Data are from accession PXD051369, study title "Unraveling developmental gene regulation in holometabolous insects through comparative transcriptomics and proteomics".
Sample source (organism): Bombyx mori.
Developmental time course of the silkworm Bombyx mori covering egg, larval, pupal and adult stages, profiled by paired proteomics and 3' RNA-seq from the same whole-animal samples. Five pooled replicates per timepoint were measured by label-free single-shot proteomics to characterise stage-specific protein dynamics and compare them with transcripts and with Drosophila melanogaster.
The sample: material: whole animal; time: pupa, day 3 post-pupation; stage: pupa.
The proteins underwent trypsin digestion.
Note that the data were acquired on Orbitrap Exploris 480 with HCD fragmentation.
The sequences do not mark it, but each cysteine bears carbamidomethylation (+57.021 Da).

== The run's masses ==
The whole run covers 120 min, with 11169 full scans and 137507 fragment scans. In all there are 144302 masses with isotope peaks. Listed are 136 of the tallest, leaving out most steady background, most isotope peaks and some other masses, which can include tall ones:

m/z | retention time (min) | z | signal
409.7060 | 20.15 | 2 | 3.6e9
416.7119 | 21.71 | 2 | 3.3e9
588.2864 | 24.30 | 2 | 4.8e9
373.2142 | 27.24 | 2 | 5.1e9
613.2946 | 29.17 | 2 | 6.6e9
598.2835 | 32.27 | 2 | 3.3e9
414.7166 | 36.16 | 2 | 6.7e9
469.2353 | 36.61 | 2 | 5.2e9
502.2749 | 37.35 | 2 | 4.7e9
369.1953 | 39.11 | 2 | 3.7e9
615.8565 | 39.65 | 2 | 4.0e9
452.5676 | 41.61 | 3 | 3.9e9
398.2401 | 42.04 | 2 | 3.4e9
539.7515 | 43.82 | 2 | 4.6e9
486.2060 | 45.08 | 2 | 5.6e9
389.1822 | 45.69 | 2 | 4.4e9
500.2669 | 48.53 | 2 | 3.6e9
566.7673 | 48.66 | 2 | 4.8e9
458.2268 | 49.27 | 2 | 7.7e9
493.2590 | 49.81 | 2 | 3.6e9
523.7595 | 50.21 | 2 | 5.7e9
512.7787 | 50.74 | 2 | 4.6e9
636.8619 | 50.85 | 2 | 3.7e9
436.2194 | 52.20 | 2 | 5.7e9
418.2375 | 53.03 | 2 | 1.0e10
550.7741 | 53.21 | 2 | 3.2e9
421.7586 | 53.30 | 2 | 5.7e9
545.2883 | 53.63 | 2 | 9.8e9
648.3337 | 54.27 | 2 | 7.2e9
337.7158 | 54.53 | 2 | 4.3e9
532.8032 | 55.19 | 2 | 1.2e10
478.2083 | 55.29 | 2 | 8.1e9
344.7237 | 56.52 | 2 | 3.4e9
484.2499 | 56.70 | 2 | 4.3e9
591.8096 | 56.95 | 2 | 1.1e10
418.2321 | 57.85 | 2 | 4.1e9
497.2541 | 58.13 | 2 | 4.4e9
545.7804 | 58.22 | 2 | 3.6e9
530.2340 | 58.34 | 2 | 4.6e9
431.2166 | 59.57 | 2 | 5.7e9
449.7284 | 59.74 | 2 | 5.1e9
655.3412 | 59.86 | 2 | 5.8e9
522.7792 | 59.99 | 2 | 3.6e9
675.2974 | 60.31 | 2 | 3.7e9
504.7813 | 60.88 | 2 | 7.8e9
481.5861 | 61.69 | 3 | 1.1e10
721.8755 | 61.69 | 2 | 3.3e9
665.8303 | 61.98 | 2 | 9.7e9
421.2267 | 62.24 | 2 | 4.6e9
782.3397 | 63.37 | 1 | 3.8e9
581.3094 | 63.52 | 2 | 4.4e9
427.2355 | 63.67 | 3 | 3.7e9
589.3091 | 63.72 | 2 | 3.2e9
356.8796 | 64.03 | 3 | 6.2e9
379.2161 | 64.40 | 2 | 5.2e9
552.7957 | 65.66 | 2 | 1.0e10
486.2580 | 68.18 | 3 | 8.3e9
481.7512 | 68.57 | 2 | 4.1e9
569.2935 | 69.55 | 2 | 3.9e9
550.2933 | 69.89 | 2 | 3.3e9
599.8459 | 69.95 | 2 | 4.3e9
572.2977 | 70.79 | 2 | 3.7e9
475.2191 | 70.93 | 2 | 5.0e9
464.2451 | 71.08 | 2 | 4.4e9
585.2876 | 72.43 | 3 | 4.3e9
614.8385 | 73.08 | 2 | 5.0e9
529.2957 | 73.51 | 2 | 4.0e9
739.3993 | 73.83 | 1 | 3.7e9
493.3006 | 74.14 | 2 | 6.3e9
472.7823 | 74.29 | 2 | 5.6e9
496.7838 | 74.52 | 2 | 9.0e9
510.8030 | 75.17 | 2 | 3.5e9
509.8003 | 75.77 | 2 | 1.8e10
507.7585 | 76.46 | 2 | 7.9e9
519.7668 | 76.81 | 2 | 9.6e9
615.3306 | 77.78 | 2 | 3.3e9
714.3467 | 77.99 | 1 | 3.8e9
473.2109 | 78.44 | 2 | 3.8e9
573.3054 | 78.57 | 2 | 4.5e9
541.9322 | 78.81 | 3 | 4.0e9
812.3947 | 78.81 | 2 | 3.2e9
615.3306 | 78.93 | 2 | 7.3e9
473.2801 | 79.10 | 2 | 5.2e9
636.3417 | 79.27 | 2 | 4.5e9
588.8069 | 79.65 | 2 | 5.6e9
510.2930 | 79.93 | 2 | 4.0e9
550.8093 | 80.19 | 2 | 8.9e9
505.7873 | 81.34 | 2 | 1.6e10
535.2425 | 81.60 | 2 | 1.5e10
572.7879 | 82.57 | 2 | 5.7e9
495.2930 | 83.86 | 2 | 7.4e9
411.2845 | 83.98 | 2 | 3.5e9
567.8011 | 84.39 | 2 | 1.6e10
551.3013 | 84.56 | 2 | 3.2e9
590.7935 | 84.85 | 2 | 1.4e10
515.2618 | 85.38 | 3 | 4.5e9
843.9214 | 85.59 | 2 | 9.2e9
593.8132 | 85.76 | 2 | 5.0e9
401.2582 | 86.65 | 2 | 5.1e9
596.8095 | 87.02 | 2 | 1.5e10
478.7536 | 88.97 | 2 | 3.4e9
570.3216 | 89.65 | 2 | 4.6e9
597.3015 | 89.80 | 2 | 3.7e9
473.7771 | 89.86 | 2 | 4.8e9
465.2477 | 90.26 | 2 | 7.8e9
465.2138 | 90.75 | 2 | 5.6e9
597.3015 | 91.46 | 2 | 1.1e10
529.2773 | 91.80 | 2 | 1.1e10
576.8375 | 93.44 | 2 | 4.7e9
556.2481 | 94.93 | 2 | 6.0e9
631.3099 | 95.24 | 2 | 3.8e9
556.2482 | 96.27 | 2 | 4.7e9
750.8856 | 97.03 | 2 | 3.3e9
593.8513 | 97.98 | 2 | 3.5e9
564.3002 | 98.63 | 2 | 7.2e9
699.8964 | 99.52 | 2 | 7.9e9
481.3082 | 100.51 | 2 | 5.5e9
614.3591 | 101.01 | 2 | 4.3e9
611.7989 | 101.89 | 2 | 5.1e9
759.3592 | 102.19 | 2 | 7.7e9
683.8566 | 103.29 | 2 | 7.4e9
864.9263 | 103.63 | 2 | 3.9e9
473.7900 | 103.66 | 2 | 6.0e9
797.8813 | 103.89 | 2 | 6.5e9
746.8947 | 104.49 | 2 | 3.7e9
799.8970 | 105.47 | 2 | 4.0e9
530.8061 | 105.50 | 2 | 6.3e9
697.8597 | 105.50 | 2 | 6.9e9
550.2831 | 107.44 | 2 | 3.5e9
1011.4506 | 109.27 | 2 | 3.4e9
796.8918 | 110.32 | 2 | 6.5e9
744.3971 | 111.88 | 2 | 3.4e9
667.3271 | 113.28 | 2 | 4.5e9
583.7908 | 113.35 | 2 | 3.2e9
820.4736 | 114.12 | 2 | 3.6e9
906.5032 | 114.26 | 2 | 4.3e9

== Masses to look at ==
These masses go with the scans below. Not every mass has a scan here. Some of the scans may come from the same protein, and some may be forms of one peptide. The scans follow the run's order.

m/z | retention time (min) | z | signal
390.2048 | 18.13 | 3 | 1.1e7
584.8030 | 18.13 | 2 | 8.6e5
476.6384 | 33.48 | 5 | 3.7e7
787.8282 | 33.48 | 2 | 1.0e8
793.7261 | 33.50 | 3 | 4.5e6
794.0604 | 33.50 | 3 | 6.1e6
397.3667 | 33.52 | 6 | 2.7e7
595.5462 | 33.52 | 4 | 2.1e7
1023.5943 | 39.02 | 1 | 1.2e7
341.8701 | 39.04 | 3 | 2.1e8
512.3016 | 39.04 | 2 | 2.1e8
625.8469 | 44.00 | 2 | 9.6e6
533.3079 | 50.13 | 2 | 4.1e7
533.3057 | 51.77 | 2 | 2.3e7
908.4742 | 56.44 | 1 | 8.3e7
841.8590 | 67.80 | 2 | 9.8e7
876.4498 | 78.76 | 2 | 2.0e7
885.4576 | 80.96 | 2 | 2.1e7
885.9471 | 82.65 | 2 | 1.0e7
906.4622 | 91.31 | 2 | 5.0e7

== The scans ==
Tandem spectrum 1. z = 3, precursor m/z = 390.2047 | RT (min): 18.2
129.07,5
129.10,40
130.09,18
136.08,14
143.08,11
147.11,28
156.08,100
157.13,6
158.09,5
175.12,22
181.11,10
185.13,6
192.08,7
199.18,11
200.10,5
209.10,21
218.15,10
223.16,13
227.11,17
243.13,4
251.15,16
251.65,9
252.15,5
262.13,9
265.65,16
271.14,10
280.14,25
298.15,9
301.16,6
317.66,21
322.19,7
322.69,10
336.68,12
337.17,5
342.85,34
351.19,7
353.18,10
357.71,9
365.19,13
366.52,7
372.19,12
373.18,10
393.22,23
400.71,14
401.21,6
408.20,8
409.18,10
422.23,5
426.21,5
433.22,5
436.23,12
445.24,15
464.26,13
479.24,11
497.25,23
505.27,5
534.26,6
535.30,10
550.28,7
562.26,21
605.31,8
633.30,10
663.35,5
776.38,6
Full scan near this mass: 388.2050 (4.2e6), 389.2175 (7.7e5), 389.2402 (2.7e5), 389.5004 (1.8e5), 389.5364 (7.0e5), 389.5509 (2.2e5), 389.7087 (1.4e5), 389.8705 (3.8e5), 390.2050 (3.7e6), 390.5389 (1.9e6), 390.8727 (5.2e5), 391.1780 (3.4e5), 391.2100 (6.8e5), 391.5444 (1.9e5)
Best hit: AAHLAAHAQAAH
Certainty: confident
Protein: Pupal cuticle protein (PCP, P42852)
Annotation:
129.07,5 "?"
129.10,40 "?"
130.09,18 "?"
136.08,14 "?"
143.08,11 "b2"
147.11,28 "?"
156.08,100 "y1"
157.13,6 "?"
158.09,5 "?"
175.12,22 "?"
181.11,10 "?"
185.13,6 "?"
192.08,7 "?"
199.18,11 "?"
200.10,5 "?"
209.10,21 "y2-H2O"
218.15,10 "?"
223.16,13 "?"
227.11,17 "y2"
243.13,4 "?"
251.15,16 "?"
251.65,9 "?"
252.15,5 "a3"
262.13,9 "b3-H2O"
265.65,16 "?"
271.14,10 "int(AQA)"
280.14,25 "b3"
298.15,9 "y3"
301.16,6 "?"
317.66,21 "y6 2+"
322.19,7 "int(AHL)"
322.69,10 "?"
336.68,12 "b7 2+"
337.17,5 "?"
342.85,34 "y10 3+"
351.19,7 "?"
353.18,10 "y7 2+"
357.71,9 "?"
365.19,13 "?"
366.52,7 "y11 3+"
372.19,12 "?"
373.18,10 "?"
393.22,23 "b4"
400.71,14 "?"
401.21,6 "?"
408.20,8 "y4-H2O"
409.18,10 "y4-NH3"
422.23,5 "?"
426.21,5 "y4"
433.22,5 "?"
436.23,12 "b9 2+"
445.24,15 "y9 2+"
464.26,13 "b5"
479.24,11 "?"
497.25,23 "y5"
505.27,5 "?"
534.26,6 "?"
535.30,10 "b6"
550.28,7 "?"
562.26,21 "?"
605.31,8 "?"
633.30,10 "?"
663.35,5 "?"
776.38,6 "y8"

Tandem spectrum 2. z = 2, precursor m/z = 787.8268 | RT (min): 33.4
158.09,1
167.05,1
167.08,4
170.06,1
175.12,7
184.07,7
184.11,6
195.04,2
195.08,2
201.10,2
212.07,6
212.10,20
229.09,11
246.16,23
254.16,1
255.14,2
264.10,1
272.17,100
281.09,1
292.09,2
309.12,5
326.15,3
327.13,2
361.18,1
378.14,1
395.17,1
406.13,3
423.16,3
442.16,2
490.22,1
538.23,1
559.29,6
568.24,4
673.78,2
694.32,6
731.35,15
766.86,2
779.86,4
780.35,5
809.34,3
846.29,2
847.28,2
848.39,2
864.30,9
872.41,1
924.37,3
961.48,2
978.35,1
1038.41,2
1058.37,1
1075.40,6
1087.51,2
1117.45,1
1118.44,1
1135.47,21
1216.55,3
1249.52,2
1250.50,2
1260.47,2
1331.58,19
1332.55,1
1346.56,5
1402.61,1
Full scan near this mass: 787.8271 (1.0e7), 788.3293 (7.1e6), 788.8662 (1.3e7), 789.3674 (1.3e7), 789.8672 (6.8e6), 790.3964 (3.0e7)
Best hit: NNPNPNDDGSYDPR
Certainty: confident
Protein: Pupal cuticle protein (PCP, P42852)
Annotation:
158.09,1 "y1-NH3"
167.05,1 "?"
167.08,4 "?"
170.06,1 "?"
175.12,7 "y1"
184.07,7 "?"
184.11,6 "int(NP-CO)"
195.04,2 "?"
195.08,2 "?"
201.10,2 "a2"
212.07,6 "b2-NH3"
212.10,20 "int(NP)"
229.09,11 "b2"
246.16,23 "?"
254.16,1 "y2-H2O"
255.14,2 "y2-NH3"
264.10,1 "?"
272.17,100 "y2"
281.09,1 "?"
292.09,2 "?"
309.12,5 "b3-NH3"
326.15,3 "b3"
327.13,2 "int(PND)"
361.18,1 "?"
378.14,1 "?"
395.17,1 "?"
406.13,3 "?"
423.16,3 "b4-NH3"
442.16,2 "int(PNDD)"
490.22,1 "?"
538.23,1 "int(PNPND)"
559.29,6 "?"
568.24,4 "y10 2+"
673.78,2 "y12 2+"
694.32,6 "y6"
731.35,15 "?"
766.86,2 "?"
779.86,4 "?"
780.35,5 "?"
809.34,3 "y7"
846.29,2 "?"
847.28,2 "?"
848.39,2 "?"
864.30,9 "?"
872.41,1 "?"
924.37,3 "y8"
961.48,2 "?"
978.35,1 "?"
1038.41,2 "y9"
1058.37,1 "?"
1075.40,6 "?"
1087.51,2 "?"
1117.45,1 "?"
1118.44,1 "y10-NH3"
1135.47,21 "y10"
1216.55,3 "?"
1249.52,2 "y11"
1250.50,2 "?"
1260.47,2 "?"
1331.58,19 "?"
1332.55,1 "?"
1346.56,5 "y12"
1402.61,1 "?"

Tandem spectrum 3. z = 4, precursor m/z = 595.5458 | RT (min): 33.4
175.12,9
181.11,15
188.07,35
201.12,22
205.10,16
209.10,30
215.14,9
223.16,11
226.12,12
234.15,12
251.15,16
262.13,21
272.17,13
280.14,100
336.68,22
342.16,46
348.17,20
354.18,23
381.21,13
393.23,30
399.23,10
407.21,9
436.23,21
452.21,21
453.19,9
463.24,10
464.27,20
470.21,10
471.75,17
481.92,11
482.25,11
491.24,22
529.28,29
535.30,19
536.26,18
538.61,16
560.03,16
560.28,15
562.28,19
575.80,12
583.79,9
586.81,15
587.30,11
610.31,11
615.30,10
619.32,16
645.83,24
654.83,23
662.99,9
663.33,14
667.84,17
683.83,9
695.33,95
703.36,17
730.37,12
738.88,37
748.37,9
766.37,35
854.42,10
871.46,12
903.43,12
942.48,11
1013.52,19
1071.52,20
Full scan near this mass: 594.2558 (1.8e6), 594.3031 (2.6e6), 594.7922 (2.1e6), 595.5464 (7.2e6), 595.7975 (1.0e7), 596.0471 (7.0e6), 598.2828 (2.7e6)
Against scan 1, this peptide measures about 1210.56 Da heavier. Recurring here: that scan's b3, b4, b5, b6, b7 2+ and b9 2+.
Best hit: AAHLAAHAQAAHSAPAHAPQQHW
Certainty: confident
Protein: Pupal cuticle protein (PCP, P42852)
Annotation:
175.12,9 "?"
181.11,15 "int(AH-CO)"
188.07,35 "?"
201.12,22 "?"
205.10,16 "y1"
209.10,30 "int(AH)"
215.14,9 "?"
223.16,11 "int(HL-CO)"
226.12,12 "int(PQ)"
234.15,12 "?"
251.15,16 "int(HL)"
262.13,21 "b3-H2O"
272.17,13 "?"
280.14,100 "b3"
336.68,22 "b7 2+"
342.16,46 "y2"
348.17,20 "y5 2+"
354.18,23 "int(PQQ)"
381.21,13 "?"
393.23,30 "b4"
399.23,10 "?"
407.21,9 "?"
436.23,21 "b9 2+"
452.21,21 "y7 2+"
453.19,9 "y3-NH3"
463.24,10 "b10-NH3 2+"
464.27,20 "b5"
470.21,10 "y3"
471.75,17 "b10 2+"
481.92,11 "?"
482.25,11 "?"
491.24,22 "?"
529.28,29 "?"
535.30,19 "b6"
536.26,18 "y9 2+"
538.61,16 "b17 3+"
560.03,16 "y21 4+"
560.28,15 "y21 4+ 13C"
562.28,19 "b18 3+"
575.80,12 "b12 2+"
583.79,9 "?"
586.81,15 "?"
587.30,11 "?"
610.31,11 "b13-H2O 2+"
615.30,10 "y11 2+"
619.32,16 "b13 2+"
645.83,24 "b14-H2O 2+"
654.83,23 "b14 2+"
662.99,9 "y19 3+"
663.33,14 "?"
667.84,17 "?"
683.83,9 "y12 2+"
695.33,95 "y5"
703.36,17 "b15 2+"
730.37,12 "b16-NH3 2+"
738.88,37 "b16 2+"
748.37,9 "?"
766.37,35 "y6"
854.42,10 "y16 2+"
871.46,12 "b9"
903.43,12 "y7"
942.48,11 "b10"
1013.52,19 "b11"
1071.52,20 "y9"

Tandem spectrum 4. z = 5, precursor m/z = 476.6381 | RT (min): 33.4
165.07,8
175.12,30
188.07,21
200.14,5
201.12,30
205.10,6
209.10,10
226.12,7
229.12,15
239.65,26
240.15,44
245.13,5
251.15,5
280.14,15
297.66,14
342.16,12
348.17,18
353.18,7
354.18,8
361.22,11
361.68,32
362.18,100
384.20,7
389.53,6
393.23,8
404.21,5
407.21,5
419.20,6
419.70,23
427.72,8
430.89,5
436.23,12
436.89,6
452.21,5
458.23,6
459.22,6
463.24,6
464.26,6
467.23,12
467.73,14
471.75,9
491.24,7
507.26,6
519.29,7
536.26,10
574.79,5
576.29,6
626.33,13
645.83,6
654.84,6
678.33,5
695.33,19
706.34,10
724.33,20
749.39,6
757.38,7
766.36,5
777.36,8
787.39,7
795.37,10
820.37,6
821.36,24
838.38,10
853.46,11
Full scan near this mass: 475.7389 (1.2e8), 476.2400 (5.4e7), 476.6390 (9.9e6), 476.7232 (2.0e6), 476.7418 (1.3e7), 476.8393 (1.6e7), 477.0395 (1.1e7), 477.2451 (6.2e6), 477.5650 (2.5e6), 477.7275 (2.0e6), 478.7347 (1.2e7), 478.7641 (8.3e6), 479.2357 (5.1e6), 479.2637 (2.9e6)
Same neutral mass as scan 3, at another charge and at about the same time. Shared peaks include scan 3's b14 2+, y1, y2, y5, y5 2+, y6, y7 2+ and y9 2+.
Best hit: AAHLAAHAQAAHSAPAHAPQQHW
Certainty: confident
Protein: Pupal cuticle protein (PCP, P42852)
Annotation:
165.07,8 "?"
175.12,30 "?"
188.07,21 "?"
200.14,5 "?"
201.12,30 "?"
205.10,6 "y1"
209.10,10 "?"
226.12,7 "?"
229.12,15 "?"
239.65,26 "?"
240.15,44 "?"
245.13,5 "?"
251.15,5 "?"
280.14,15 "b3"
297.66,14 "?"
342.16,12 "y2"
348.17,18 "y5 2+"
353.18,7 "?"
354.18,8 "int(PQQ)"
361.22,11 "?"
361.68,32 "?"
362.18,100 "?"
384.20,7 "b12 3+"
389.53,6 "?"
393.23,8 "b4"
404.21,5 "?"
407.21,5 "?"
419.20,6 "?"
419.70,23 "?"
427.72,8 "b9-NH3 2+"
430.89,5 "?"
436.23,12 "b9 2+"
436.89,6 "b14 3+"
452.21,5 "y7 2+"
458.23,6 "?"
459.22,6 "?"
463.24,6 "b10-NH3 2+"
464.26,6 "b5"
467.23,12 "?"
467.73,14 "?"
471.75,9 "b10 2+"
491.24,7 "?"
507.26,6 "b11 2+"
519.29,7 "?"
536.26,10 "y9 2+"
574.79,5 "?"
576.29,6 "?"
626.33,13 "?"
645.83,6 "b14-H2O 2+"
654.84,6 "b14 2+"
678.33,5 "?"
695.33,19 "y5"
706.34,10 "?"
724.33,20 "?"
749.39,6 "?"
757.38,7 "?"
766.36,5 "y6"
777.36,8 "?"
787.39,7 "?"
795.37,10 "?"
820.37,6 "?"
821.36,24 "?"
838.38,10 "?"
853.46,11 "b9-H2O"

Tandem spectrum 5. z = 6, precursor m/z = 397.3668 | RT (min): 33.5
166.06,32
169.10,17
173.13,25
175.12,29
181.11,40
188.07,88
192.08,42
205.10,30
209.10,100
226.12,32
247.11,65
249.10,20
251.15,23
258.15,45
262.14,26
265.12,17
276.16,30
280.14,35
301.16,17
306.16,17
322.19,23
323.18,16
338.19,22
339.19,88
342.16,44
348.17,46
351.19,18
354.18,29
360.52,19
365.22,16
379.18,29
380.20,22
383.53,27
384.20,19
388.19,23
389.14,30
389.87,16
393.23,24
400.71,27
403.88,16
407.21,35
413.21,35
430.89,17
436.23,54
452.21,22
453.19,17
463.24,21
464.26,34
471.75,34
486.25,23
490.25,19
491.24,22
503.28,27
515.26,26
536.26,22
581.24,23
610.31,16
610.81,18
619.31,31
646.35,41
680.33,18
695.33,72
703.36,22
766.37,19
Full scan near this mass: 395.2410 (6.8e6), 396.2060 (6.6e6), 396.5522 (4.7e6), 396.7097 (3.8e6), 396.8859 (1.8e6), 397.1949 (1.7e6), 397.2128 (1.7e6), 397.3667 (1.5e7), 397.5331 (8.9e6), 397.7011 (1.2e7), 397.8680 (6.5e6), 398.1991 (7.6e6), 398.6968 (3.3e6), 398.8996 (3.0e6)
Same neutral mass as scan 4, in a different charge state and at about the same time. Recurring here: that scan's b12 3+, y1, y2, y5, y5 2+, y6, y7 2+ and y9 2+.
Best hit: AAHLAAHAQAAHSAPAHAPQQHW
Certainty: confident
Protein: Pupal cuticle protein (PCP, P42852)
Annotation:
166.06,32 "?"
169.10,17 "?"
173.13,25 "?"
175.12,29 "?"
181.11,40 "?"
188.07,88 "?"
192.08,42 "?"
205.10,30 "y1"
209.10,100 "?"
226.12,32 "?"
247.11,65 "?"
249.10,20 "?"
251.15,23 "?"
258.15,45 "?"
262.14,26 "?"
265.12,17 "?"
276.16,30 "?"
280.14,35 "b3"
301.16,17 "?"
306.16,17 "int(PAH)"
322.19,23 "int(AHL)"
323.18,16 "?"
338.19,22 "?"
339.19,88 "?"
342.16,44 "y2"
348.17,46 "y5 2+"
351.19,18 "?"
354.18,29 "int(PQQ)"
360.52,19 "?"
365.22,16 "?"
379.18,29 "?"
380.20,22 "?"
383.53,27 "?"
384.20,19 "b12 3+"
388.19,23 "?"
389.14,30 "?"
389.87,16 "?"
393.23,24 "b4"
400.71,27 "?"
403.88,16 "?"
407.21,35 "?"
413.21,35 "b13 3+"
430.89,17 "?"
436.23,54 "b9 2+"
452.21,22 "y7 2+"
453.19,17 "y3-NH3"
463.24,21 "?"
464.26,34 "b5"
471.75,34 "b10 2+"
486.25,23 "?"
490.25,19 "?"
491.24,22 "int(PQQH)"
503.28,27 "?"
515.26,26 "?"
536.26,22 "y9 2+"
581.24,23 "y4-NH3"
610.31,16 "b13-H2O 2+"
610.81,18 "b13-H2O 2+ 13C"
619.31,31 "b13 2+"
646.35,41 "?"
680.33,18 "?"
695.33,72 "y5"
703.36,22 "b15 2+"
766.37,19 "y6"

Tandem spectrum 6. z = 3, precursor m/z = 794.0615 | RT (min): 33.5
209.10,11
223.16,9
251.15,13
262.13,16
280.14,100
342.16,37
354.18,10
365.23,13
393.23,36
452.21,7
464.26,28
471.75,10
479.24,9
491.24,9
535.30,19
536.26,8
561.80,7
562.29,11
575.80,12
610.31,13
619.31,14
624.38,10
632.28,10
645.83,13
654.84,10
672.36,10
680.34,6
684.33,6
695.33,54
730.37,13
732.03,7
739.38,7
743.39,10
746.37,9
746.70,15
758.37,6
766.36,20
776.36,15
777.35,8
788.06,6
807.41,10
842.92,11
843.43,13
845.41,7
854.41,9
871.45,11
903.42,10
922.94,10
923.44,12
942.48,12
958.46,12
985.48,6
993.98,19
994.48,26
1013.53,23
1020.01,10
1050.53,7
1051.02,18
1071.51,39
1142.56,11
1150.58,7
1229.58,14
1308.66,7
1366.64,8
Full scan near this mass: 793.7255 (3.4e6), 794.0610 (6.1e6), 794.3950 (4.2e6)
Best hit: AAHLAAHAQAAHSAPAHAPQQHW as its M+1 isotope
Certainty: confident
Protein: Pupal cuticle protein (PCP, P42852)
Annotation:
209.10,11 "int(AH)"
223.16,9 "int(HL-CO)"
251.15,13 "int(HL)"
262.13,16 "b3-H2O"
280.14,100 "b3"
342.16,37 "y2"
354.18,10 "int(PQQ)"
365.23,13 "a4"
393.23,36 "b4"
452.21,7 "y7 2+"
464.26,28 "b5"
471.75,10 "b10 2+"
479.24,9 "?"
491.24,9 "int(PQQH)"
535.30,19 "b6"
536.26,8 "y9 2+"
561.80,7 "?"
562.29,11 "?"
575.80,12 "b12 2+"
610.31,13 "b13-H2O 2+"
619.31,14 "b13 2+"
624.38,10 "?"
632.28,10 "?"
645.83,13 "b14-H2O 2+"
654.84,10 "b14 2+"
672.36,10 "b7"
680.34,6 "?"
684.33,6 "?"
695.33,54 "y5"
730.37,13 "?"
732.03,7 "?"
739.38,7 "?"
743.39,10 "b8"
746.37,9 "y21 3+"
746.70,15 "y21 3+ 13C"
758.37,6 "?"
766.36,20 "y6"
776.36,15 "?"
777.35,8 "?"
788.06,6 "precursor-NH3 3+"
807.41,10 "b17 2+"
842.92,11 "b18 2+"
843.43,13 "b18 2+ 13C"
845.41,7 "y16-H2O 2+"
854.41,9 "y16 2+"
871.45,11 "b9"
903.42,10 "y7"
922.94,10 "y17 2+"
923.44,12 "y17 2+ 13C"
942.48,12 "b10"
958.46,12 "y18 2+"
985.48,6 "?"
993.98,19 "y19 2+"
994.48,26 "y19 2+ 13C"
1013.53,23 "b11"
1020.01,10 "?"
1050.53,7 "y20 2+"
1051.02,18 "?"
1071.51,39 "y9"
1142.56,11 "y10"
1150.58,7 "b12"
1229.58,14 "y11"
1308.66,7 "b14"
1366.64,8 "y12"

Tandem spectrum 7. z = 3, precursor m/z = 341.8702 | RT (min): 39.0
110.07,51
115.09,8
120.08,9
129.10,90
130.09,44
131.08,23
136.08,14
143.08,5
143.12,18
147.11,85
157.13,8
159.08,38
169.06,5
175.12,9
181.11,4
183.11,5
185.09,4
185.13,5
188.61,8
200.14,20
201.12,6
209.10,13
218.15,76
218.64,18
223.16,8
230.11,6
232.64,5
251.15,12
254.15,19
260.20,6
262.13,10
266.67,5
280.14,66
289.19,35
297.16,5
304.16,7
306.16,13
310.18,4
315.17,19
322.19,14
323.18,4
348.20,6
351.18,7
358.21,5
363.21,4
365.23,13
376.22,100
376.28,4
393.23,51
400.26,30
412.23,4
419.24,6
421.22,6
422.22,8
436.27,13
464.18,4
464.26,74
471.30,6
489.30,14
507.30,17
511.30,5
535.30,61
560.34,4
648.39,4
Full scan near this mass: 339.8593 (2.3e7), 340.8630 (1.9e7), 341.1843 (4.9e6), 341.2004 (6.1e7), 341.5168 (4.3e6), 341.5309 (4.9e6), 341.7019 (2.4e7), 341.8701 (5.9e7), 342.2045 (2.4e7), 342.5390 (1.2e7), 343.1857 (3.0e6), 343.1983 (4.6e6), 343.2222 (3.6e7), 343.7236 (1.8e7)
Best hit: AAHLAALSAAK
Certainty: confident
Protein: Pupal cuticle protein (PCP, P42852)
Annotation:
110.07,51 "H immonium"
115.09,8 "a2"
120.08,9 "?"
129.10,90 "y1-H2O"
130.09,44 "y1-NH3"
131.08,23 "int(SA-CO)"
136.08,14 "?"
143.08,5 "b2"
143.12,18 "?"
147.11,85 "y1"
157.13,8 "int(LA-CO)"
159.08,38 "int(SA)"
169.06,5 "?"
175.12,9 "?"
181.11,4 "int(AH-CO)"
183.11,5 "?"
185.09,4 "?"
185.13,5 "int(LA)"
188.61,8 "y4 2+"
200.14,20 "y2-H2O"
201.12,6 "y2-NH3"
209.10,13 "int(AH)"
218.15,76 "y2"
218.64,18 "?"
223.16,8 "int(HL-CO)"
230.11,6 "int(SAA)"
232.64,5 "b5 2+"
251.15,12 "int(HL)"
254.15,19 "?"
260.20,6 "?"
262.13,10 "b3-H2O"
266.67,5 "?"
280.14,66 "b3"
289.19,35 "y3"
297.16,5 "?"
304.16,7 "?"
306.16,13 "?"
310.18,4 "?"
315.17,19 "?"
322.19,14 "int(AHL)"
323.18,4 "?"
348.20,6 "?"
351.18,7 "?"
358.21,5 "y4-H2O"
363.21,4 "?"
365.23,13 "a4"
376.22,100 "y4"
376.28,4 "?"
393.23,51 "b4"
400.26,30 "?"
412.23,4 "?"
419.24,6 "?"
421.22,6 "?"
422.22,8 "?"
436.27,13 "a5"
464.18,4 "?"
464.26,74 "b5"
471.30,6 "y5-H2O"
489.30,14 "y5"
507.30,17 "a6"
511.30,5 "?"
535.30,61 "b6"
560.34,4 "y6"
648.39,4 "b7"

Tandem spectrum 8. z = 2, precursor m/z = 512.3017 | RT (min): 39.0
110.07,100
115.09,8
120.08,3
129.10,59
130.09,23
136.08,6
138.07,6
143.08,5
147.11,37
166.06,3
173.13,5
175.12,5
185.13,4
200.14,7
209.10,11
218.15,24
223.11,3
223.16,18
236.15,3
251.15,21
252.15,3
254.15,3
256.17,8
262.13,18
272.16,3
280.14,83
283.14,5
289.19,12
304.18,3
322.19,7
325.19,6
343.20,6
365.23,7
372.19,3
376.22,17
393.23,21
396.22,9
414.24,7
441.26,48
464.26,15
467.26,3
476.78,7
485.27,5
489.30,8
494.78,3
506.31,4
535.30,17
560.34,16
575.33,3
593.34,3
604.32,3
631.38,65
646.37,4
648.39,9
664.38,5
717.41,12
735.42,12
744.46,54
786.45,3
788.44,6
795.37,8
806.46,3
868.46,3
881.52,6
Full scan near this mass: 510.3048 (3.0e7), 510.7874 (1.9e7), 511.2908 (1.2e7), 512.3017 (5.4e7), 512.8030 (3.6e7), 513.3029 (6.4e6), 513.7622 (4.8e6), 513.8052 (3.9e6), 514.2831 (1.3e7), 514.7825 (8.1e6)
Same neutral mass as scan 7, in a different charge state and at about the same time. The peaks in common include that scan's b6, b7, y1, y2, y3, y4, y5 and y6.
Best hit: AAHLAALSAAK
Certainty: confident
Protein: Pupal cuticle protein (PCP, P42852)
Annotation:
110.07,100 "H immonium"
115.09,8 "a2"
120.08,3 "?"
129.10,59 "y1-H2O"
130.09,23 "y1-NH3"
136.08,6 "?"
138.07,6 "?"
143.08,5 "b2"
147.11,37 "y1"
166.06,3 "?"
173.13,5 "?"
175.12,5 "?"
185.13,4 "int(LA)"
200.14,7 "y2-H2O"
209.10,11 "int(AH)"
218.15,24 "y2"
223.11,3 "?"
223.16,18 "int(HL-CO)"
236.15,3 "y5-H2O 2+"
251.15,21 "int(HL)"
252.15,3 "a3"
254.15,3 "?"
256.17,8 "int(LAA)"
262.13,18 "b3-H2O"
272.16,3 "y3-NH3"
280.14,83 "b3"
283.14,5 "?"
289.19,12 "y3"
304.18,3 "?"
322.19,7 "int(AHL)"
325.19,6 "?"
343.20,6 "int(AALS)"
365.23,7 "a4"
372.19,3 "?"
376.22,17 "y4"
393.23,21 "b4"
396.22,9 "?"
414.24,7 "?"
441.26,48 "y9 2+"
464.26,15 "b5"
467.26,3 "?"
476.78,7 "y10 2+"
485.27,5 "?"
489.30,8 "y5"
494.78,3 "?"
506.31,4 "?"
535.30,17 "b6"
560.34,16 "y6"
575.33,3 "?"
593.34,3 "?"
604.32,3 "?"
631.38,65 "y7"
646.37,4 "?"
648.39,9 "b7"
664.38,5 "?"
717.41,12 "b8-H2O"
735.42,12 "b8"
744.46,54 "y8"
786.45,3 "?"
788.44,6 "b9-H2O"
795.37,8 "?"
806.46,3 "b9"
868.46,3 "?"
881.52,6 "y9"

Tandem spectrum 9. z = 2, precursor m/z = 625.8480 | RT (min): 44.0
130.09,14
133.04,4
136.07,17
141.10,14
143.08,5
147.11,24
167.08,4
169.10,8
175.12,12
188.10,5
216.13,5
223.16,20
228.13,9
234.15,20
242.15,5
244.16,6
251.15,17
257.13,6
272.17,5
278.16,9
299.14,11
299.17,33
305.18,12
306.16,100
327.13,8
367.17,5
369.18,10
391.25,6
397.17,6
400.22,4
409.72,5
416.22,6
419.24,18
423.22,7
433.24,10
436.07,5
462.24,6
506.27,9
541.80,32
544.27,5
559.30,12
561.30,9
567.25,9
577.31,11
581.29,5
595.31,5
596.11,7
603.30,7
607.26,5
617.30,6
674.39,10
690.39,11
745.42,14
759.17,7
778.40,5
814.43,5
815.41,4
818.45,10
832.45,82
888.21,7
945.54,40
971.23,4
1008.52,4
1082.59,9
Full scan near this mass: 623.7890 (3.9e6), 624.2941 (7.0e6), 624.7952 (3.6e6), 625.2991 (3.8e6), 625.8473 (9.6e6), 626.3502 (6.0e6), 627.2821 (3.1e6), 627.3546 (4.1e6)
Best hit: (+26)-AAHISALQQASK
Certainty: probable
Protein: Pupal cuticle protein (PCP, P42852)
Annotation:
130.09,14 "y1-NH3"
133.04,4 "?"
136.07,17 "?"
141.10,14 "a2"
143.08,5 "?"
147.11,24 "y1"
167.08,4 "?"
169.10,8 "b2"
175.12,12 "?"
188.10,5 "?"
216.13,5 "y2-H2O"
223.16,20 "int(HI-CO)"
228.13,9 "?"
234.15,20 "y2"
242.15,5 "?"
244.16,6 "?"
251.15,17 "int(HI)"
257.13,6 "int(QQ)"
272.17,5 "?"
278.16,9 "a3"
299.14,11 "?"
299.17,33 "?"
305.18,12 "y3"
306.16,100 "b3"
327.13,8 "?"
367.17,5 "?"
369.18,10 "?"
391.25,6 "a4"
397.17,6 "?"
400.22,4 "?"
409.72,5 "?"
416.22,6 "y4-NH3"
419.24,18 "b4"
423.22,7 "?"
433.24,10 "y4"
436.07,5 "?"
462.24,6 "?"
506.27,9 "b5"
541.80,32 "y10 2+"
544.27,5 "?"
559.30,12 "b6-H2O"
561.30,9 "y5"
567.25,9 "?"
577.31,11 "b6"
581.29,5 "?"
595.31,5 "?"
596.11,7 "?"
603.30,7 "?"
607.26,5 "?"
617.30,6 "?"
674.39,10 "y6"
690.39,11 "b7"
745.42,14 "y7"
759.17,7 "?"
778.40,5 "?"
814.43,5 "?"
815.41,4 "?"
818.45,10 "b8"
832.45,82 "y8"
888.21,7 "?"
945.54,40 "y9"
971.23,4 "?"
1008.52,4 "?"
1082.59,9 "y10"

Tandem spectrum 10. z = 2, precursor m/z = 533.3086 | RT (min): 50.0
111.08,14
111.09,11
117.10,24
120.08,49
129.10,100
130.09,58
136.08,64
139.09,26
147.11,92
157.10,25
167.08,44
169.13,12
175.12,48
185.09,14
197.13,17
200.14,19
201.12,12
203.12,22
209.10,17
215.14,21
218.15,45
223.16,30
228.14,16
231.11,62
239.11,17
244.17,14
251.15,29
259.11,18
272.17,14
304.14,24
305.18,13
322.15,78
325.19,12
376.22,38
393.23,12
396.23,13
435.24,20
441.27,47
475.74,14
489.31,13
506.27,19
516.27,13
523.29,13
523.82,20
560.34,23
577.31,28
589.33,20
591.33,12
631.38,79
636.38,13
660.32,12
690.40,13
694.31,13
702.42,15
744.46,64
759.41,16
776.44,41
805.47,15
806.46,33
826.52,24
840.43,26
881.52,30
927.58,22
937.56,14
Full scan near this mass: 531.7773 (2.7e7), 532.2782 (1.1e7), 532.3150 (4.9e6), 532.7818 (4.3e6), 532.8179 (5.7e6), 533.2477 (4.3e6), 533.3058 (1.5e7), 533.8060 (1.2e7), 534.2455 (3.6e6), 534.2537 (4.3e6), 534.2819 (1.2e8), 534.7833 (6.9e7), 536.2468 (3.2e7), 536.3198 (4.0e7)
Relative to scan 8, this peptide measures about 42.01 Da heavier. Recurring here: that scan's y2, y4, y5, y6, y7, y8, y9 and y9 2+. Moved by the same mass: that scan's b2 to 185.09, b3 to 322.15, b4 to 435.24, b5 to 506.27, b6 to 577.31.
Best hit: (ac)-AAHLAALSAAK
Certainty: probable
Protein: Pupal cuticle protein (PCP, P42852)
Annotation:
111.08,14 "?"
111.09,11 "?"
117.10,24 "?"
120.08,49 "?"
129.10,100 "y1-H2O"
130.09,58 "y1-NH3"
136.08,64 "?"
139.09,26 "?"
147.11,92 "y1"
157.10,25 "a2"
167.08,44 "b2-H2O"
169.13,12 "?"
175.12,48 "?"
185.09,14 "b2"
197.13,17 "?"
200.14,19 "y2-H2O"
201.12,12 "y2-NH3"
203.12,22 "?"
209.10,17 "int(AH)"
215.14,21 "?"
218.15,45 "y2"
223.16,30 "int(HL-CO)"
228.14,16 "?"
231.11,62 "?"
239.11,17 "?"
244.17,14 "?"
251.15,29 "int(HL)"
259.11,18 "?"
272.17,14 "?"
304.14,24 "b3-H2O"
305.18,13 "?"
322.15,78 "b3"
325.19,12 "?"
376.22,38 "y4"
393.23,12 "int(AHLA)"
396.23,13 "?"
435.24,20 "b4"
441.27,47 "y9 2+"
475.74,14 "?"
489.31,13 "y5"
506.27,19 "b5"
516.27,13 "?"
523.29,13 "?"
523.82,20 "?"
560.34,23 "y6"
577.31,28 "b6"
589.33,20 "?"
591.33,12 "?"
631.38,79 "y7"
636.38,13 "?"
660.32,12 "?"
690.40,13 "b7"
694.31,13 "?"
702.42,15 "?"
744.46,64 "y8"
759.41,16 "b8-H2O"
776.44,41 "?"
805.47,15 "?"
806.46,33 "?"
826.52,24 "?"
840.43,26 "?"
881.52,30 "y9"
927.58,22 "?"
937.56,14 "?"

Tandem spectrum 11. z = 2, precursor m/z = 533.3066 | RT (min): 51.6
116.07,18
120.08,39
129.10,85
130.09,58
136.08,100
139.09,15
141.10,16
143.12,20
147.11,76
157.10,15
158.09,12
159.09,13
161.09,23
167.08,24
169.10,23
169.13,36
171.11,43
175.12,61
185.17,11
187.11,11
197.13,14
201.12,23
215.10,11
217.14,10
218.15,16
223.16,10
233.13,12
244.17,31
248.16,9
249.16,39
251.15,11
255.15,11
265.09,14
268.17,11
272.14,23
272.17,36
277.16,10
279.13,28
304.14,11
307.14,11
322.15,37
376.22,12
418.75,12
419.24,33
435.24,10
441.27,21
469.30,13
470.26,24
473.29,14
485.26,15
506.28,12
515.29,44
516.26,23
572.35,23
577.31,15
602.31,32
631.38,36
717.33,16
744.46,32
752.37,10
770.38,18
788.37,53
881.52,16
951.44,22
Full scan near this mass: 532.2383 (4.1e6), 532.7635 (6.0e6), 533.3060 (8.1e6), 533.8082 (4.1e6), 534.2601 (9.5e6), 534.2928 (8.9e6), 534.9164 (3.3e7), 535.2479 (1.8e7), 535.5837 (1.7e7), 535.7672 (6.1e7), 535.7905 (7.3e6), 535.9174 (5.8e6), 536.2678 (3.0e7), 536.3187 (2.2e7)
The same precursor as scan 10, but 2 min later. Shared peaks include that scan's b6, y1, y2, y4, y7, y8, y9 and y9 2+.
Best hit: (ac)-AAHLAALSAAK
Certainty: likely
Protein: Pupal cuticle protein (PCP, P42852), if the peptide is right
Annotation:
116.07,18 "?"
120.08,39 "?"
129.10,85 "y1-H2O"
130.09,58 "y1-NH3"
136.08,100 "?"
139.09,15 "?"
141.10,16 "?"
143.12,20 "?"
147.11,76 "y1"
157.10,15 "a2"
158.09,12 "?"
159.09,13 "?"
161.09,23 "?"
167.08,24 "b2-H2O"
169.10,23 "?"
169.13,36 "?"
171.11,43 "?"
175.12,61 "?"
185.17,11 "?"
187.11,11 "?"
197.13,14 "?"
201.12,23 "y2-NH3"
215.10,11 "?"
217.14,10 "?"
218.15,16 "y2"
223.16,10 "?"
233.13,12 "?"
244.17,31 "?"
248.16,9 "?"
249.16,39 "?"
251.15,11 "?"
255.15,11 "?"
265.09,14 "?"
268.17,11 "?"
272.14,23 "?"
272.17,36 "?"
277.16,10 "?"
279.13,28 "?"
304.14,11 "b3-H2O"
307.14,11 "?"
322.15,37 "b3"
376.22,12 "y4"
418.75,12 "?"
419.24,33 "?"
435.24,10 "b4"
441.27,21 "y9 2+"
469.30,13 "?"
470.26,24 "?"
473.29,14 "?"
485.26,15 "?"
506.28,12 "b5"
515.29,44 "?"
516.26,23 "?"
572.35,23 "?"
577.31,15 "b6"
602.31,32 "?"
631.38,36 "y7"
717.33,16 "?"
744.46,32 "y8"
752.37,10 "?"
770.38,18 "?"
788.37,53 "?"
881.52,16 "y9"
951.44,22 "?"

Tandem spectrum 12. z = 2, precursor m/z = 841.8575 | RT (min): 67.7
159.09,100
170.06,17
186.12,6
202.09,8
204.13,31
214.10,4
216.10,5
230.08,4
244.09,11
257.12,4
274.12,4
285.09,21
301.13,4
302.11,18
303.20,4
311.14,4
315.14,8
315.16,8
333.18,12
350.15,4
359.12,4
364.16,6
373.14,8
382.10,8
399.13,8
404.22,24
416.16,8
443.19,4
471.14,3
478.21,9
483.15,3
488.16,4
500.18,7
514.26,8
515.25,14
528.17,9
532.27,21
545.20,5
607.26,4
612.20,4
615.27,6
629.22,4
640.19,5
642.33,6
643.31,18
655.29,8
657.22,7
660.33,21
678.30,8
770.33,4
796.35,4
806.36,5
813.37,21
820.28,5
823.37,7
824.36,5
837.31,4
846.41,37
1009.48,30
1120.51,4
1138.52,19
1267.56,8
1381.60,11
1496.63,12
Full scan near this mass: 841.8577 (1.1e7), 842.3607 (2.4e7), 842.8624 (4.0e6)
Best hit: WDNEEYWQQAEGK
Certainty: confident
Protein: Pupal cuticle protein (PCP, P42852)
Annotation:
159.09,100 "W immonium"
170.06,17 "?"
186.12,6 "y2-H2O"
202.09,8 "?"
204.13,31 "y2"
214.10,4 "?"
216.10,5 "int(NE-CO)"
230.08,4 "int(DN)"
244.09,11 "int(NE)"
257.12,4 "int(QQ)"
274.12,4 "a2"
285.09,21 "?"
301.13,4 "?"
302.11,18 "b2"
303.20,4 "?"
311.14,4 "?"
315.14,8 "int(WQ)"
315.16,8 "?"
333.18,12 "y3"
350.15,4 "int(YW)"
359.12,4 "int(DNE)"
364.16,6 "?"
373.14,8 "int(NEE)"
382.10,8 "?"
399.13,8 "b3-NH3"
404.22,24 "y4"
416.16,8 "b3"
443.19,4 "?"
471.14,3 "?"
478.21,9 "int(YWQ)"
483.15,3 "?"
488.16,4 "int(DNEE)"
500.18,7 "?"
514.26,8 "y5-H2O"
515.25,14 "y5-NH3"
528.17,9 "b4-NH3"
532.27,21 "y5"
545.20,5 "b4"
607.26,4 "?"
612.20,4 "?"
615.27,6 "?"
629.22,4 "?"
640.19,5 "?"
642.33,6 "y6-H2O"
643.31,18 "y6-NH3"
655.29,8 "?"
657.22,7 "b5-NH3"
660.33,21 "y6"
678.30,8 "?"
770.33,4 "?"
796.35,4 "?"
806.36,5 "?"
813.37,21 "?"
820.28,5 "b6-NH3"
823.37,7 "?"
824.36,5 "?"
837.31,4 "b6"
846.41,37 "y7"
1009.48,30 "y8"
1120.51,4 "y9-H2O"
1138.52,19 "y9"
1267.56,8 "y10"
1381.60,11 "y11"
1496.63,12 "y12"

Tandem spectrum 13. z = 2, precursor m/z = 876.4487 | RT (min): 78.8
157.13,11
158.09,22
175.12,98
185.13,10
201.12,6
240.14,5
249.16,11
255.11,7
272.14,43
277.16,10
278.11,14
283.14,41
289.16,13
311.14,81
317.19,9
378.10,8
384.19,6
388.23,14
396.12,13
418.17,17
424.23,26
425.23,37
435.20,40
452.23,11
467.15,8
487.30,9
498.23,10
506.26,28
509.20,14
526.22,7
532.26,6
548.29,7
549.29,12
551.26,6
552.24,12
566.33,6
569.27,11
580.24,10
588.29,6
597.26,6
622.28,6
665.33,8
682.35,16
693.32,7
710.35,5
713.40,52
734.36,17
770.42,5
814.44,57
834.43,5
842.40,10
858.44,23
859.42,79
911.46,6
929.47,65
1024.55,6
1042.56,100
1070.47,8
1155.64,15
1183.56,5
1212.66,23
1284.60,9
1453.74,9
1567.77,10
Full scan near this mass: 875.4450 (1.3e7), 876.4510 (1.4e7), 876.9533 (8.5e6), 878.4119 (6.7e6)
Best hit: LAND(-h2o)GSGILDTPEVAAAR
Certainty: likely
Close rivals: LANDGS(-h2o)GILDTPEVAAAR (unlikely)
The fragments leave the site open.
Protein: Pupal cuticle protein (PCP, P42852)
Annotation, taking the likeliest candidate:
157.13,11 "a2"
158.09,22 "y1-NH3"
175.12,98 "y1"
185.13,10 "b2"
201.12,6 "?"
240.14,5 "?"
249.16,11 "?"
255.11,7 "?"
272.14,43 "?"
277.16,10 "?"
278.11,14 "?"
283.14,41 "?"
289.16,13 "?"
311.14,81 "?"
317.19,9 "y3"
378.10,8 "?"
384.19,6 "?"
388.23,14 "y4"
396.12,13 "?"
418.17,17 "?"
424.23,26 "?"
425.23,37 "?"
435.20,40 "b5-H2O"
452.23,11 "?"
467.15,8 "?"
487.30,9 "y5"
498.23,10 "?"
506.26,28 "?"
509.20,14 "?"
526.22,7 "?"
532.26,6 "?"
548.29,7 "?"
549.29,12 "?"
551.26,6 "?"
552.24,12 "?"
566.33,6 "?"
569.27,11 "a7"
580.24,10 "b7-NH3"
588.29,6 "?"
597.26,6 "b7"
622.28,6 "?"
665.33,8 "?"
682.35,16 "a8"
693.32,7 "b8-NH3"
710.35,5 "b8"
713.40,52 "y7"
734.36,17 "?"
770.42,5 "?"
814.44,57 "y8"
834.43,5 "?"
842.40,10 "?"
858.44,23 "?"
859.42,79 "?"
911.46,6 "y9-H2O"
929.47,65 "y9"
1024.55,6 "y10-H2O"
1042.56,100 "y10"
1070.47,8 "?"
1155.64,15 "y11"
1183.56,5 "?"
1212.66,23 "y12"
1284.60,9 "?"
1453.74,9 "y15"
1567.77,10 "y16"

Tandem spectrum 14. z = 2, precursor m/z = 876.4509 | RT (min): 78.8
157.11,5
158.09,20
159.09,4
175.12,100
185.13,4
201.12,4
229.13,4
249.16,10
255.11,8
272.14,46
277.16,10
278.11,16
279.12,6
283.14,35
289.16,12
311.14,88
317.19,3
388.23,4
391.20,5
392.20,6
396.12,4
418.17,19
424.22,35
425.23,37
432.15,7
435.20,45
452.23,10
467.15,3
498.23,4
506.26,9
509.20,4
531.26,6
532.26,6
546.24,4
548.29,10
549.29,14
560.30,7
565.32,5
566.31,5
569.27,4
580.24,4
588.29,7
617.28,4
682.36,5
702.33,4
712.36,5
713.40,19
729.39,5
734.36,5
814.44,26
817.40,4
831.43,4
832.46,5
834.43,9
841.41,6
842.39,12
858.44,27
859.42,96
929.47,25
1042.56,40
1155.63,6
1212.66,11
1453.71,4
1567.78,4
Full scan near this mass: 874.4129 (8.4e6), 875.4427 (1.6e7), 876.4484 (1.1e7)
Best hit: LAND(-h2o)GSGILDTPEVAAAR
Certainty: likely
Close rivals: LANDGS(-h2o)GILDTPEVAAAR (unlikely)
The fragments leave the site open.
Protein: Pupal cuticle protein (PCP, P42852)
Annotation, taking the likeliest candidate:
157.11,5 "y1-H2O"
158.09,20 "y1-NH3"
159.09,4 "?"
175.12,100 "y1"
185.13,4 "b2"
201.12,4 "?"
229.13,4 "y2-NH3"
249.16,10 "?"
255.11,8 "?"
272.14,46 "?"
277.16,10 "?"
278.11,16 "?"
279.12,6 "?"
283.14,35 "?"
289.16,12 "?"
311.14,88 "?"
317.19,3 "y3"
388.23,4 "y4"
391.20,5 "?"
392.20,6 "?"
396.12,4 "?"
418.17,19 "?"
424.22,35 "?"
425.23,37 "?"
432.15,7 "?"
435.20,45 "b5-H2O"
452.23,10 "?"
467.15,3 "?"
498.23,4 "?"
506.26,9 "?"
509.20,4 "?"
531.26,6 "?"
532.26,6 "?"
546.24,4 "?"
548.29,10 "?"
549.29,14 "?"
560.30,7 "?"
565.32,5 "?"
566.31,5 "?"
569.27,4 "?"
580.24,4 "b7-NH3"
588.29,7 "?"
617.28,4 "?"
682.36,5 "?"
702.33,4 "?"
712.36,5 "?"
713.40,19 "y7"
729.39,5 "?"
734.36,5 "?"
814.44,26 "y8"
817.40,4 "?"
831.43,4 "?"
832.46,5 "?"
834.43,9 "?"
841.41,6 "?"
842.39,12 "?"
858.44,27 "?"
859.42,96 "?"
929.47,25 "y9"
1042.56,40 "y10"
1155.63,6 "y11"
1212.66,11 "y12"
1453.71,4 "y15"
1567.78,4 "y16"

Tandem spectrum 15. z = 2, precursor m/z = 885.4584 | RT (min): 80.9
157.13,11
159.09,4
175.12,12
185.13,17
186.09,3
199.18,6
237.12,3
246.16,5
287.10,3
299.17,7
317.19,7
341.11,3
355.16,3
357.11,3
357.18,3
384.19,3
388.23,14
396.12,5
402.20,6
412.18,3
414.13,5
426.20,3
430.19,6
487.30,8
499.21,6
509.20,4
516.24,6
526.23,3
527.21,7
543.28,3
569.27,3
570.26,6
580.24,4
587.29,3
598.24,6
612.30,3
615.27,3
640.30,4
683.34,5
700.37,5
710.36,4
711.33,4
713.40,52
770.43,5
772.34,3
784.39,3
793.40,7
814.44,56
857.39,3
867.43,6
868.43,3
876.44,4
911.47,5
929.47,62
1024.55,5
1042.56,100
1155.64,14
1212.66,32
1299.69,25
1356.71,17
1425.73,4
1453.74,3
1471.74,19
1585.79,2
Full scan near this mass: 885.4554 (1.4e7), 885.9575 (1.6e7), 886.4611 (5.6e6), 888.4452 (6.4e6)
Best hit: LANDGSGILDTPEVAAAR
Certainty: confident
Protein: Pupal cuticle protein (PCP, P42852)
Annotation:
157.13,11 "a2"
159.09,4 "?"
175.12,12 "y1"
185.13,17 "b2"
186.09,3 "int(AN)"
199.18,6 "?"
237.12,3 "?"
246.16,5 "y2"
287.10,3 "int(NDG)"
299.17,7 "b3"
317.19,7 "y3"
341.11,3 "?"
355.16,3 "?"
357.11,3 "?"
357.18,3 "?"
384.19,3 "?"
388.23,14 "y4"
396.12,5 "?"
402.20,6 "?"
412.18,3 "?"
414.13,5 "?"
426.20,3 "?"
430.19,6 "?"
487.30,8 "y5"
499.21,6 "?"
509.20,4 "?"
516.24,6 "?"
526.23,3 "?"
527.21,7 "?"
543.28,3 "?"
569.27,3 "?"
570.26,6 "?"
580.24,4 "?"
587.29,3 "?"
598.24,6 "b7-NH3"
612.30,3 "?"
615.27,3 "b7"
640.30,4 "?"
683.34,5 "?"
700.37,5 "?"
710.36,4 "?"
711.33,4 "b8-NH3"
713.40,52 "y7"
770.43,5 "?"
772.34,3 "?"
784.39,3 "y16-H2O 2+"
793.40,7 "y16 2+"
814.44,56 "y8"
857.39,3 "?"
867.43,6 "?"
868.43,3 "?"
876.44,4 "precursor-H2O 2+"
911.47,5 "y9-H2O"
929.47,62 "y9"
1024.55,5 "y10-H2O"
1042.56,100 "y10"
1155.64,14 "y11"
1212.66,32 "y12"
1299.69,25 "y13"
1356.71,17 "y14"
1425.73,4 "?"
1453.74,3 "?"
1471.74,19 "y15"
1585.79,2 "y16"

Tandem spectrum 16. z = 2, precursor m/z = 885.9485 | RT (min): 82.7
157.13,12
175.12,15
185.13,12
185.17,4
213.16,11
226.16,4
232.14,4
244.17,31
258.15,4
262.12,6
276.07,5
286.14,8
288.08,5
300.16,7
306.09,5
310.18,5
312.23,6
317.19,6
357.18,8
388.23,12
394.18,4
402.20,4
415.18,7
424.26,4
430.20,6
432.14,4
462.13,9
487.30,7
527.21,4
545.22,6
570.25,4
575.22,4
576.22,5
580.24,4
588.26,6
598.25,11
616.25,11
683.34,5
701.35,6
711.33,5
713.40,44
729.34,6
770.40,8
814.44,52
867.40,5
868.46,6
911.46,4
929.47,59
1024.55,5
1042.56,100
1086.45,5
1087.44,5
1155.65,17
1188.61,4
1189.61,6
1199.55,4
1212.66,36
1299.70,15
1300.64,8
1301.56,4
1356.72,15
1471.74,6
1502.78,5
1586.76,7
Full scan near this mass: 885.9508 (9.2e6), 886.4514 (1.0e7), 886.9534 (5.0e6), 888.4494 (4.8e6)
Compared with scan 15, the neutral mass is about 0.98 Da heavier. The peaks in common include scan 15's y8, y9, y10, y11, y12, y13, y14 and y15. Shifted by that mass: scan 15's b3 to 300.16, b7 to 616.25, y16 to 1586.76.
Best hit: LAN(deam)DGSGILDTPEVAAAR
Certainty: confident
Protein: Pupal cuticle protein (PCP, P42852)
Annotation:
157.13,12 "a2"
175.12,15 "y1"
185.13,12 "b2"
185.17,4 "?"
213.16,11 "?"
226.16,4 "?"
232.14,4 "?"
244.17,31 "?"
258.15,4 "int(SGI)"
262.12,6 "?"
276.07,5 "?"
286.14,8 "?"
288.08,5 "int(N(deam)DG)"
300.16,7 "b3"
306.09,5 "?"
310.18,5 "?"
312.23,6 "?"
317.19,6 "y3"
357.18,8 "?"
388.23,12 "y4"
394.18,4 "?"
402.20,4 "?"
415.18,7 "b4"
424.26,4 "?"
430.20,6 "?"
432.14,4 "?"
462.13,9 "?"
487.30,7 "y5"
527.21,4 "?"
545.22,6 "?"
570.25,4 "?"
575.22,4 "?"
576.22,5 "?"
580.24,4 "?"
588.26,6 "a7"
598.25,11 "b7-H2O"
616.25,11 "b7"
683.34,5 "?"
701.35,6 "a8"
711.33,5 "b8-H2O"
713.40,44 "y7"
729.34,6 "b8"
770.40,8 "?"
814.44,52 "y8"
867.40,5 "?"
868.46,6 "?"
911.46,4 "y9-H2O"
929.47,59 "y9"
1024.55,5 "y10-H2O"
1042.56,100 "y10"
1086.45,5 "?"
1087.44,5 "?"
1155.65,17 "y11"
1188.61,4 "?"
1189.61,6 "?"
1199.55,4 "?"
1212.66,36 "y12"
1299.70,15 "y13"
1300.64,8 "?"
1301.56,4 "?"
1356.72,15 "y14"
1471.74,6 "y15"
1502.78,5 "?"
1586.76,7 "y16"

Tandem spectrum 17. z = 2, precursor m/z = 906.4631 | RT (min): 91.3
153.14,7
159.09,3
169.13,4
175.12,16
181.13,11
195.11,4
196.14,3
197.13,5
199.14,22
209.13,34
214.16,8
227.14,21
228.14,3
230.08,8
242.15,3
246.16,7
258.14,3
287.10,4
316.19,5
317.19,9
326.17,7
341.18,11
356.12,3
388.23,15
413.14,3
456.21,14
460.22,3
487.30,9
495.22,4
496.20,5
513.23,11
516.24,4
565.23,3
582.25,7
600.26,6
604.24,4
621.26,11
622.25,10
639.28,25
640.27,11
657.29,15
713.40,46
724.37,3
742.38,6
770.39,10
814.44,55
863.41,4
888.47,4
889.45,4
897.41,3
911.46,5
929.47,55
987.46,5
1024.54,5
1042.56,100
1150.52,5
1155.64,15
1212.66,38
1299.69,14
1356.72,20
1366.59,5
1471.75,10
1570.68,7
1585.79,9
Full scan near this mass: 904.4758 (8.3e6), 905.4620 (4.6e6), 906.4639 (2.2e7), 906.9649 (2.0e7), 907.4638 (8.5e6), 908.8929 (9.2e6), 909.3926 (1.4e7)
Against scan 15, this peptide measures about 42.01 Da heavier. The peaks in common include that scan's y9, y10, y11, y12, y13, y14, y15 and y16. Moved by the same mass: that scan's b2 to 227.14, b3 to 341.18, b7 to 657.29.
Best hit: (ac)-LANDGSGILDTPEVAAAR
Certainty: likely
Protein: Pupal cuticle protein (PCP, P42852), if the peptide is right
Annotation:
153.14,7 "?"
159.09,3 "?"
169.13,4 "?"
175.12,16 "y1"
181.13,11 "?"
195.11,4 "?"
196.14,3 "?"
197.13,5 "?"
199.14,22 "a2"
209.13,34 "b2-H2O"
214.16,8 "?"
227.14,21 "b2"
228.14,3 "?"
230.08,8 "int(ND)"
242.15,3 "int(VAA)"
246.16,7 "y2"
258.14,3 "int(SGI)"
287.10,4 "int(NDG)"
316.19,5 "?"
317.19,9 "y3"
326.17,7 "int(PEV)"
341.18,11 "b3"
356.12,3 "?"
388.23,15 "y4"
413.14,3 "?"
456.21,14 "b4"
460.22,3 "?"
487.30,9 "y5"
495.22,4 "b5-H2O"
496.20,5 "b5-NH3"
513.23,11 "b5"
516.24,4 "?"
565.23,3 "?"
582.25,7 "b6-H2O"
600.26,6 "b6"
604.24,4 "?"
621.26,11 "?"
622.25,10 "?"
639.28,25 "b7-H2O"
640.27,11 "?"
657.29,15 "b7"
713.40,46 "y7"
724.37,3 "?"
742.38,6 "?"
770.39,10 "?"
814.44,55 "y8"
863.41,4 "?"
888.47,4 "?"
889.45,4 "?"
897.41,3 "?"
911.46,5 "y9-H2O"
929.47,55 "y9"
987.46,5 "?"
1024.54,5 "y10-H2O"
1042.56,100 "y10"
1150.52,5 "?"
1155.64,15 "y11"
1212.66,38 "y12"
1299.69,14 "y13"
1356.72,20 "y14"
1366.59,5 "?"
1471.75,10 "y15"
1570.68,7 "?"
1585.79,9 "y16"

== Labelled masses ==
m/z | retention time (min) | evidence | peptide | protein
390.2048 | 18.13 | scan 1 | AAHLAAHAQAAH | PCP
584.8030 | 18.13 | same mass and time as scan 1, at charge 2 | AAHLAAHAQAAH | PCP
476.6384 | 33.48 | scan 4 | AAHLAAHAQAAHSAPAHAPQQHW | PCP
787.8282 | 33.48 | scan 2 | NNPNPNDDGSYDPR | PCP
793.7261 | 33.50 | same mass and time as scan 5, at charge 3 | AAHLAAHAQAAHSAPAHAPQQHW | PCP
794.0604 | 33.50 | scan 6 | AAHLAAHAQAAHSAPAHAPQQHW as its M+1 isotope | PCP
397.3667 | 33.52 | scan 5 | AAHLAAHAQAAHSAPAHAPQQHW | PCP
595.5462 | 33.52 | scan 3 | AAHLAAHAQAAHSAPAHAPQQHW | PCP
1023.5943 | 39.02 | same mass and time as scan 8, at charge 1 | AAHLAALSAAK | PCP
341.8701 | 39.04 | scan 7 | AAHLAALSAAK | PCP
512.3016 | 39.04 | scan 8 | AAHLAALSAAK | PCP
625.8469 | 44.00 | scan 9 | (+26)-AAHISALQQASK | PCP
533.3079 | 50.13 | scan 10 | (ac)-AAHLAALSAAK | PCP
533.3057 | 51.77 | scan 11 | (ac)-AAHLAALSAAK (uncertain) | PCP, if the peptide is right
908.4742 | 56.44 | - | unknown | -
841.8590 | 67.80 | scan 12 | WDNEEYWQQAEGK | PCP
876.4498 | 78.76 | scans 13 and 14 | LAND(-h2o)GSGILDTPEVAAAR (site uncertain) | PCP
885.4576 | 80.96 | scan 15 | LANDGSGILDTPEVAAAR | PCP
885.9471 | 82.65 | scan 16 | LAN(deam)DGSGILDTPEVAAAR | PCP
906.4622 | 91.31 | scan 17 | (ac)-LANDGSGILDTPEVAAAR (uncertain) | PCP, if the peptide is right

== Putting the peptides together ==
- Scans 1, 2, 3, 4, 5, 6, 7, 8, 9, 10, 12, 13, 14, 15 and 16: 7 peptides of Pupal cuticle protein (PCP, P42852). These scans cover residues 48-86, 142-152 and 213-253 of its 253 residues. Scans 11 and 17 may belong here too.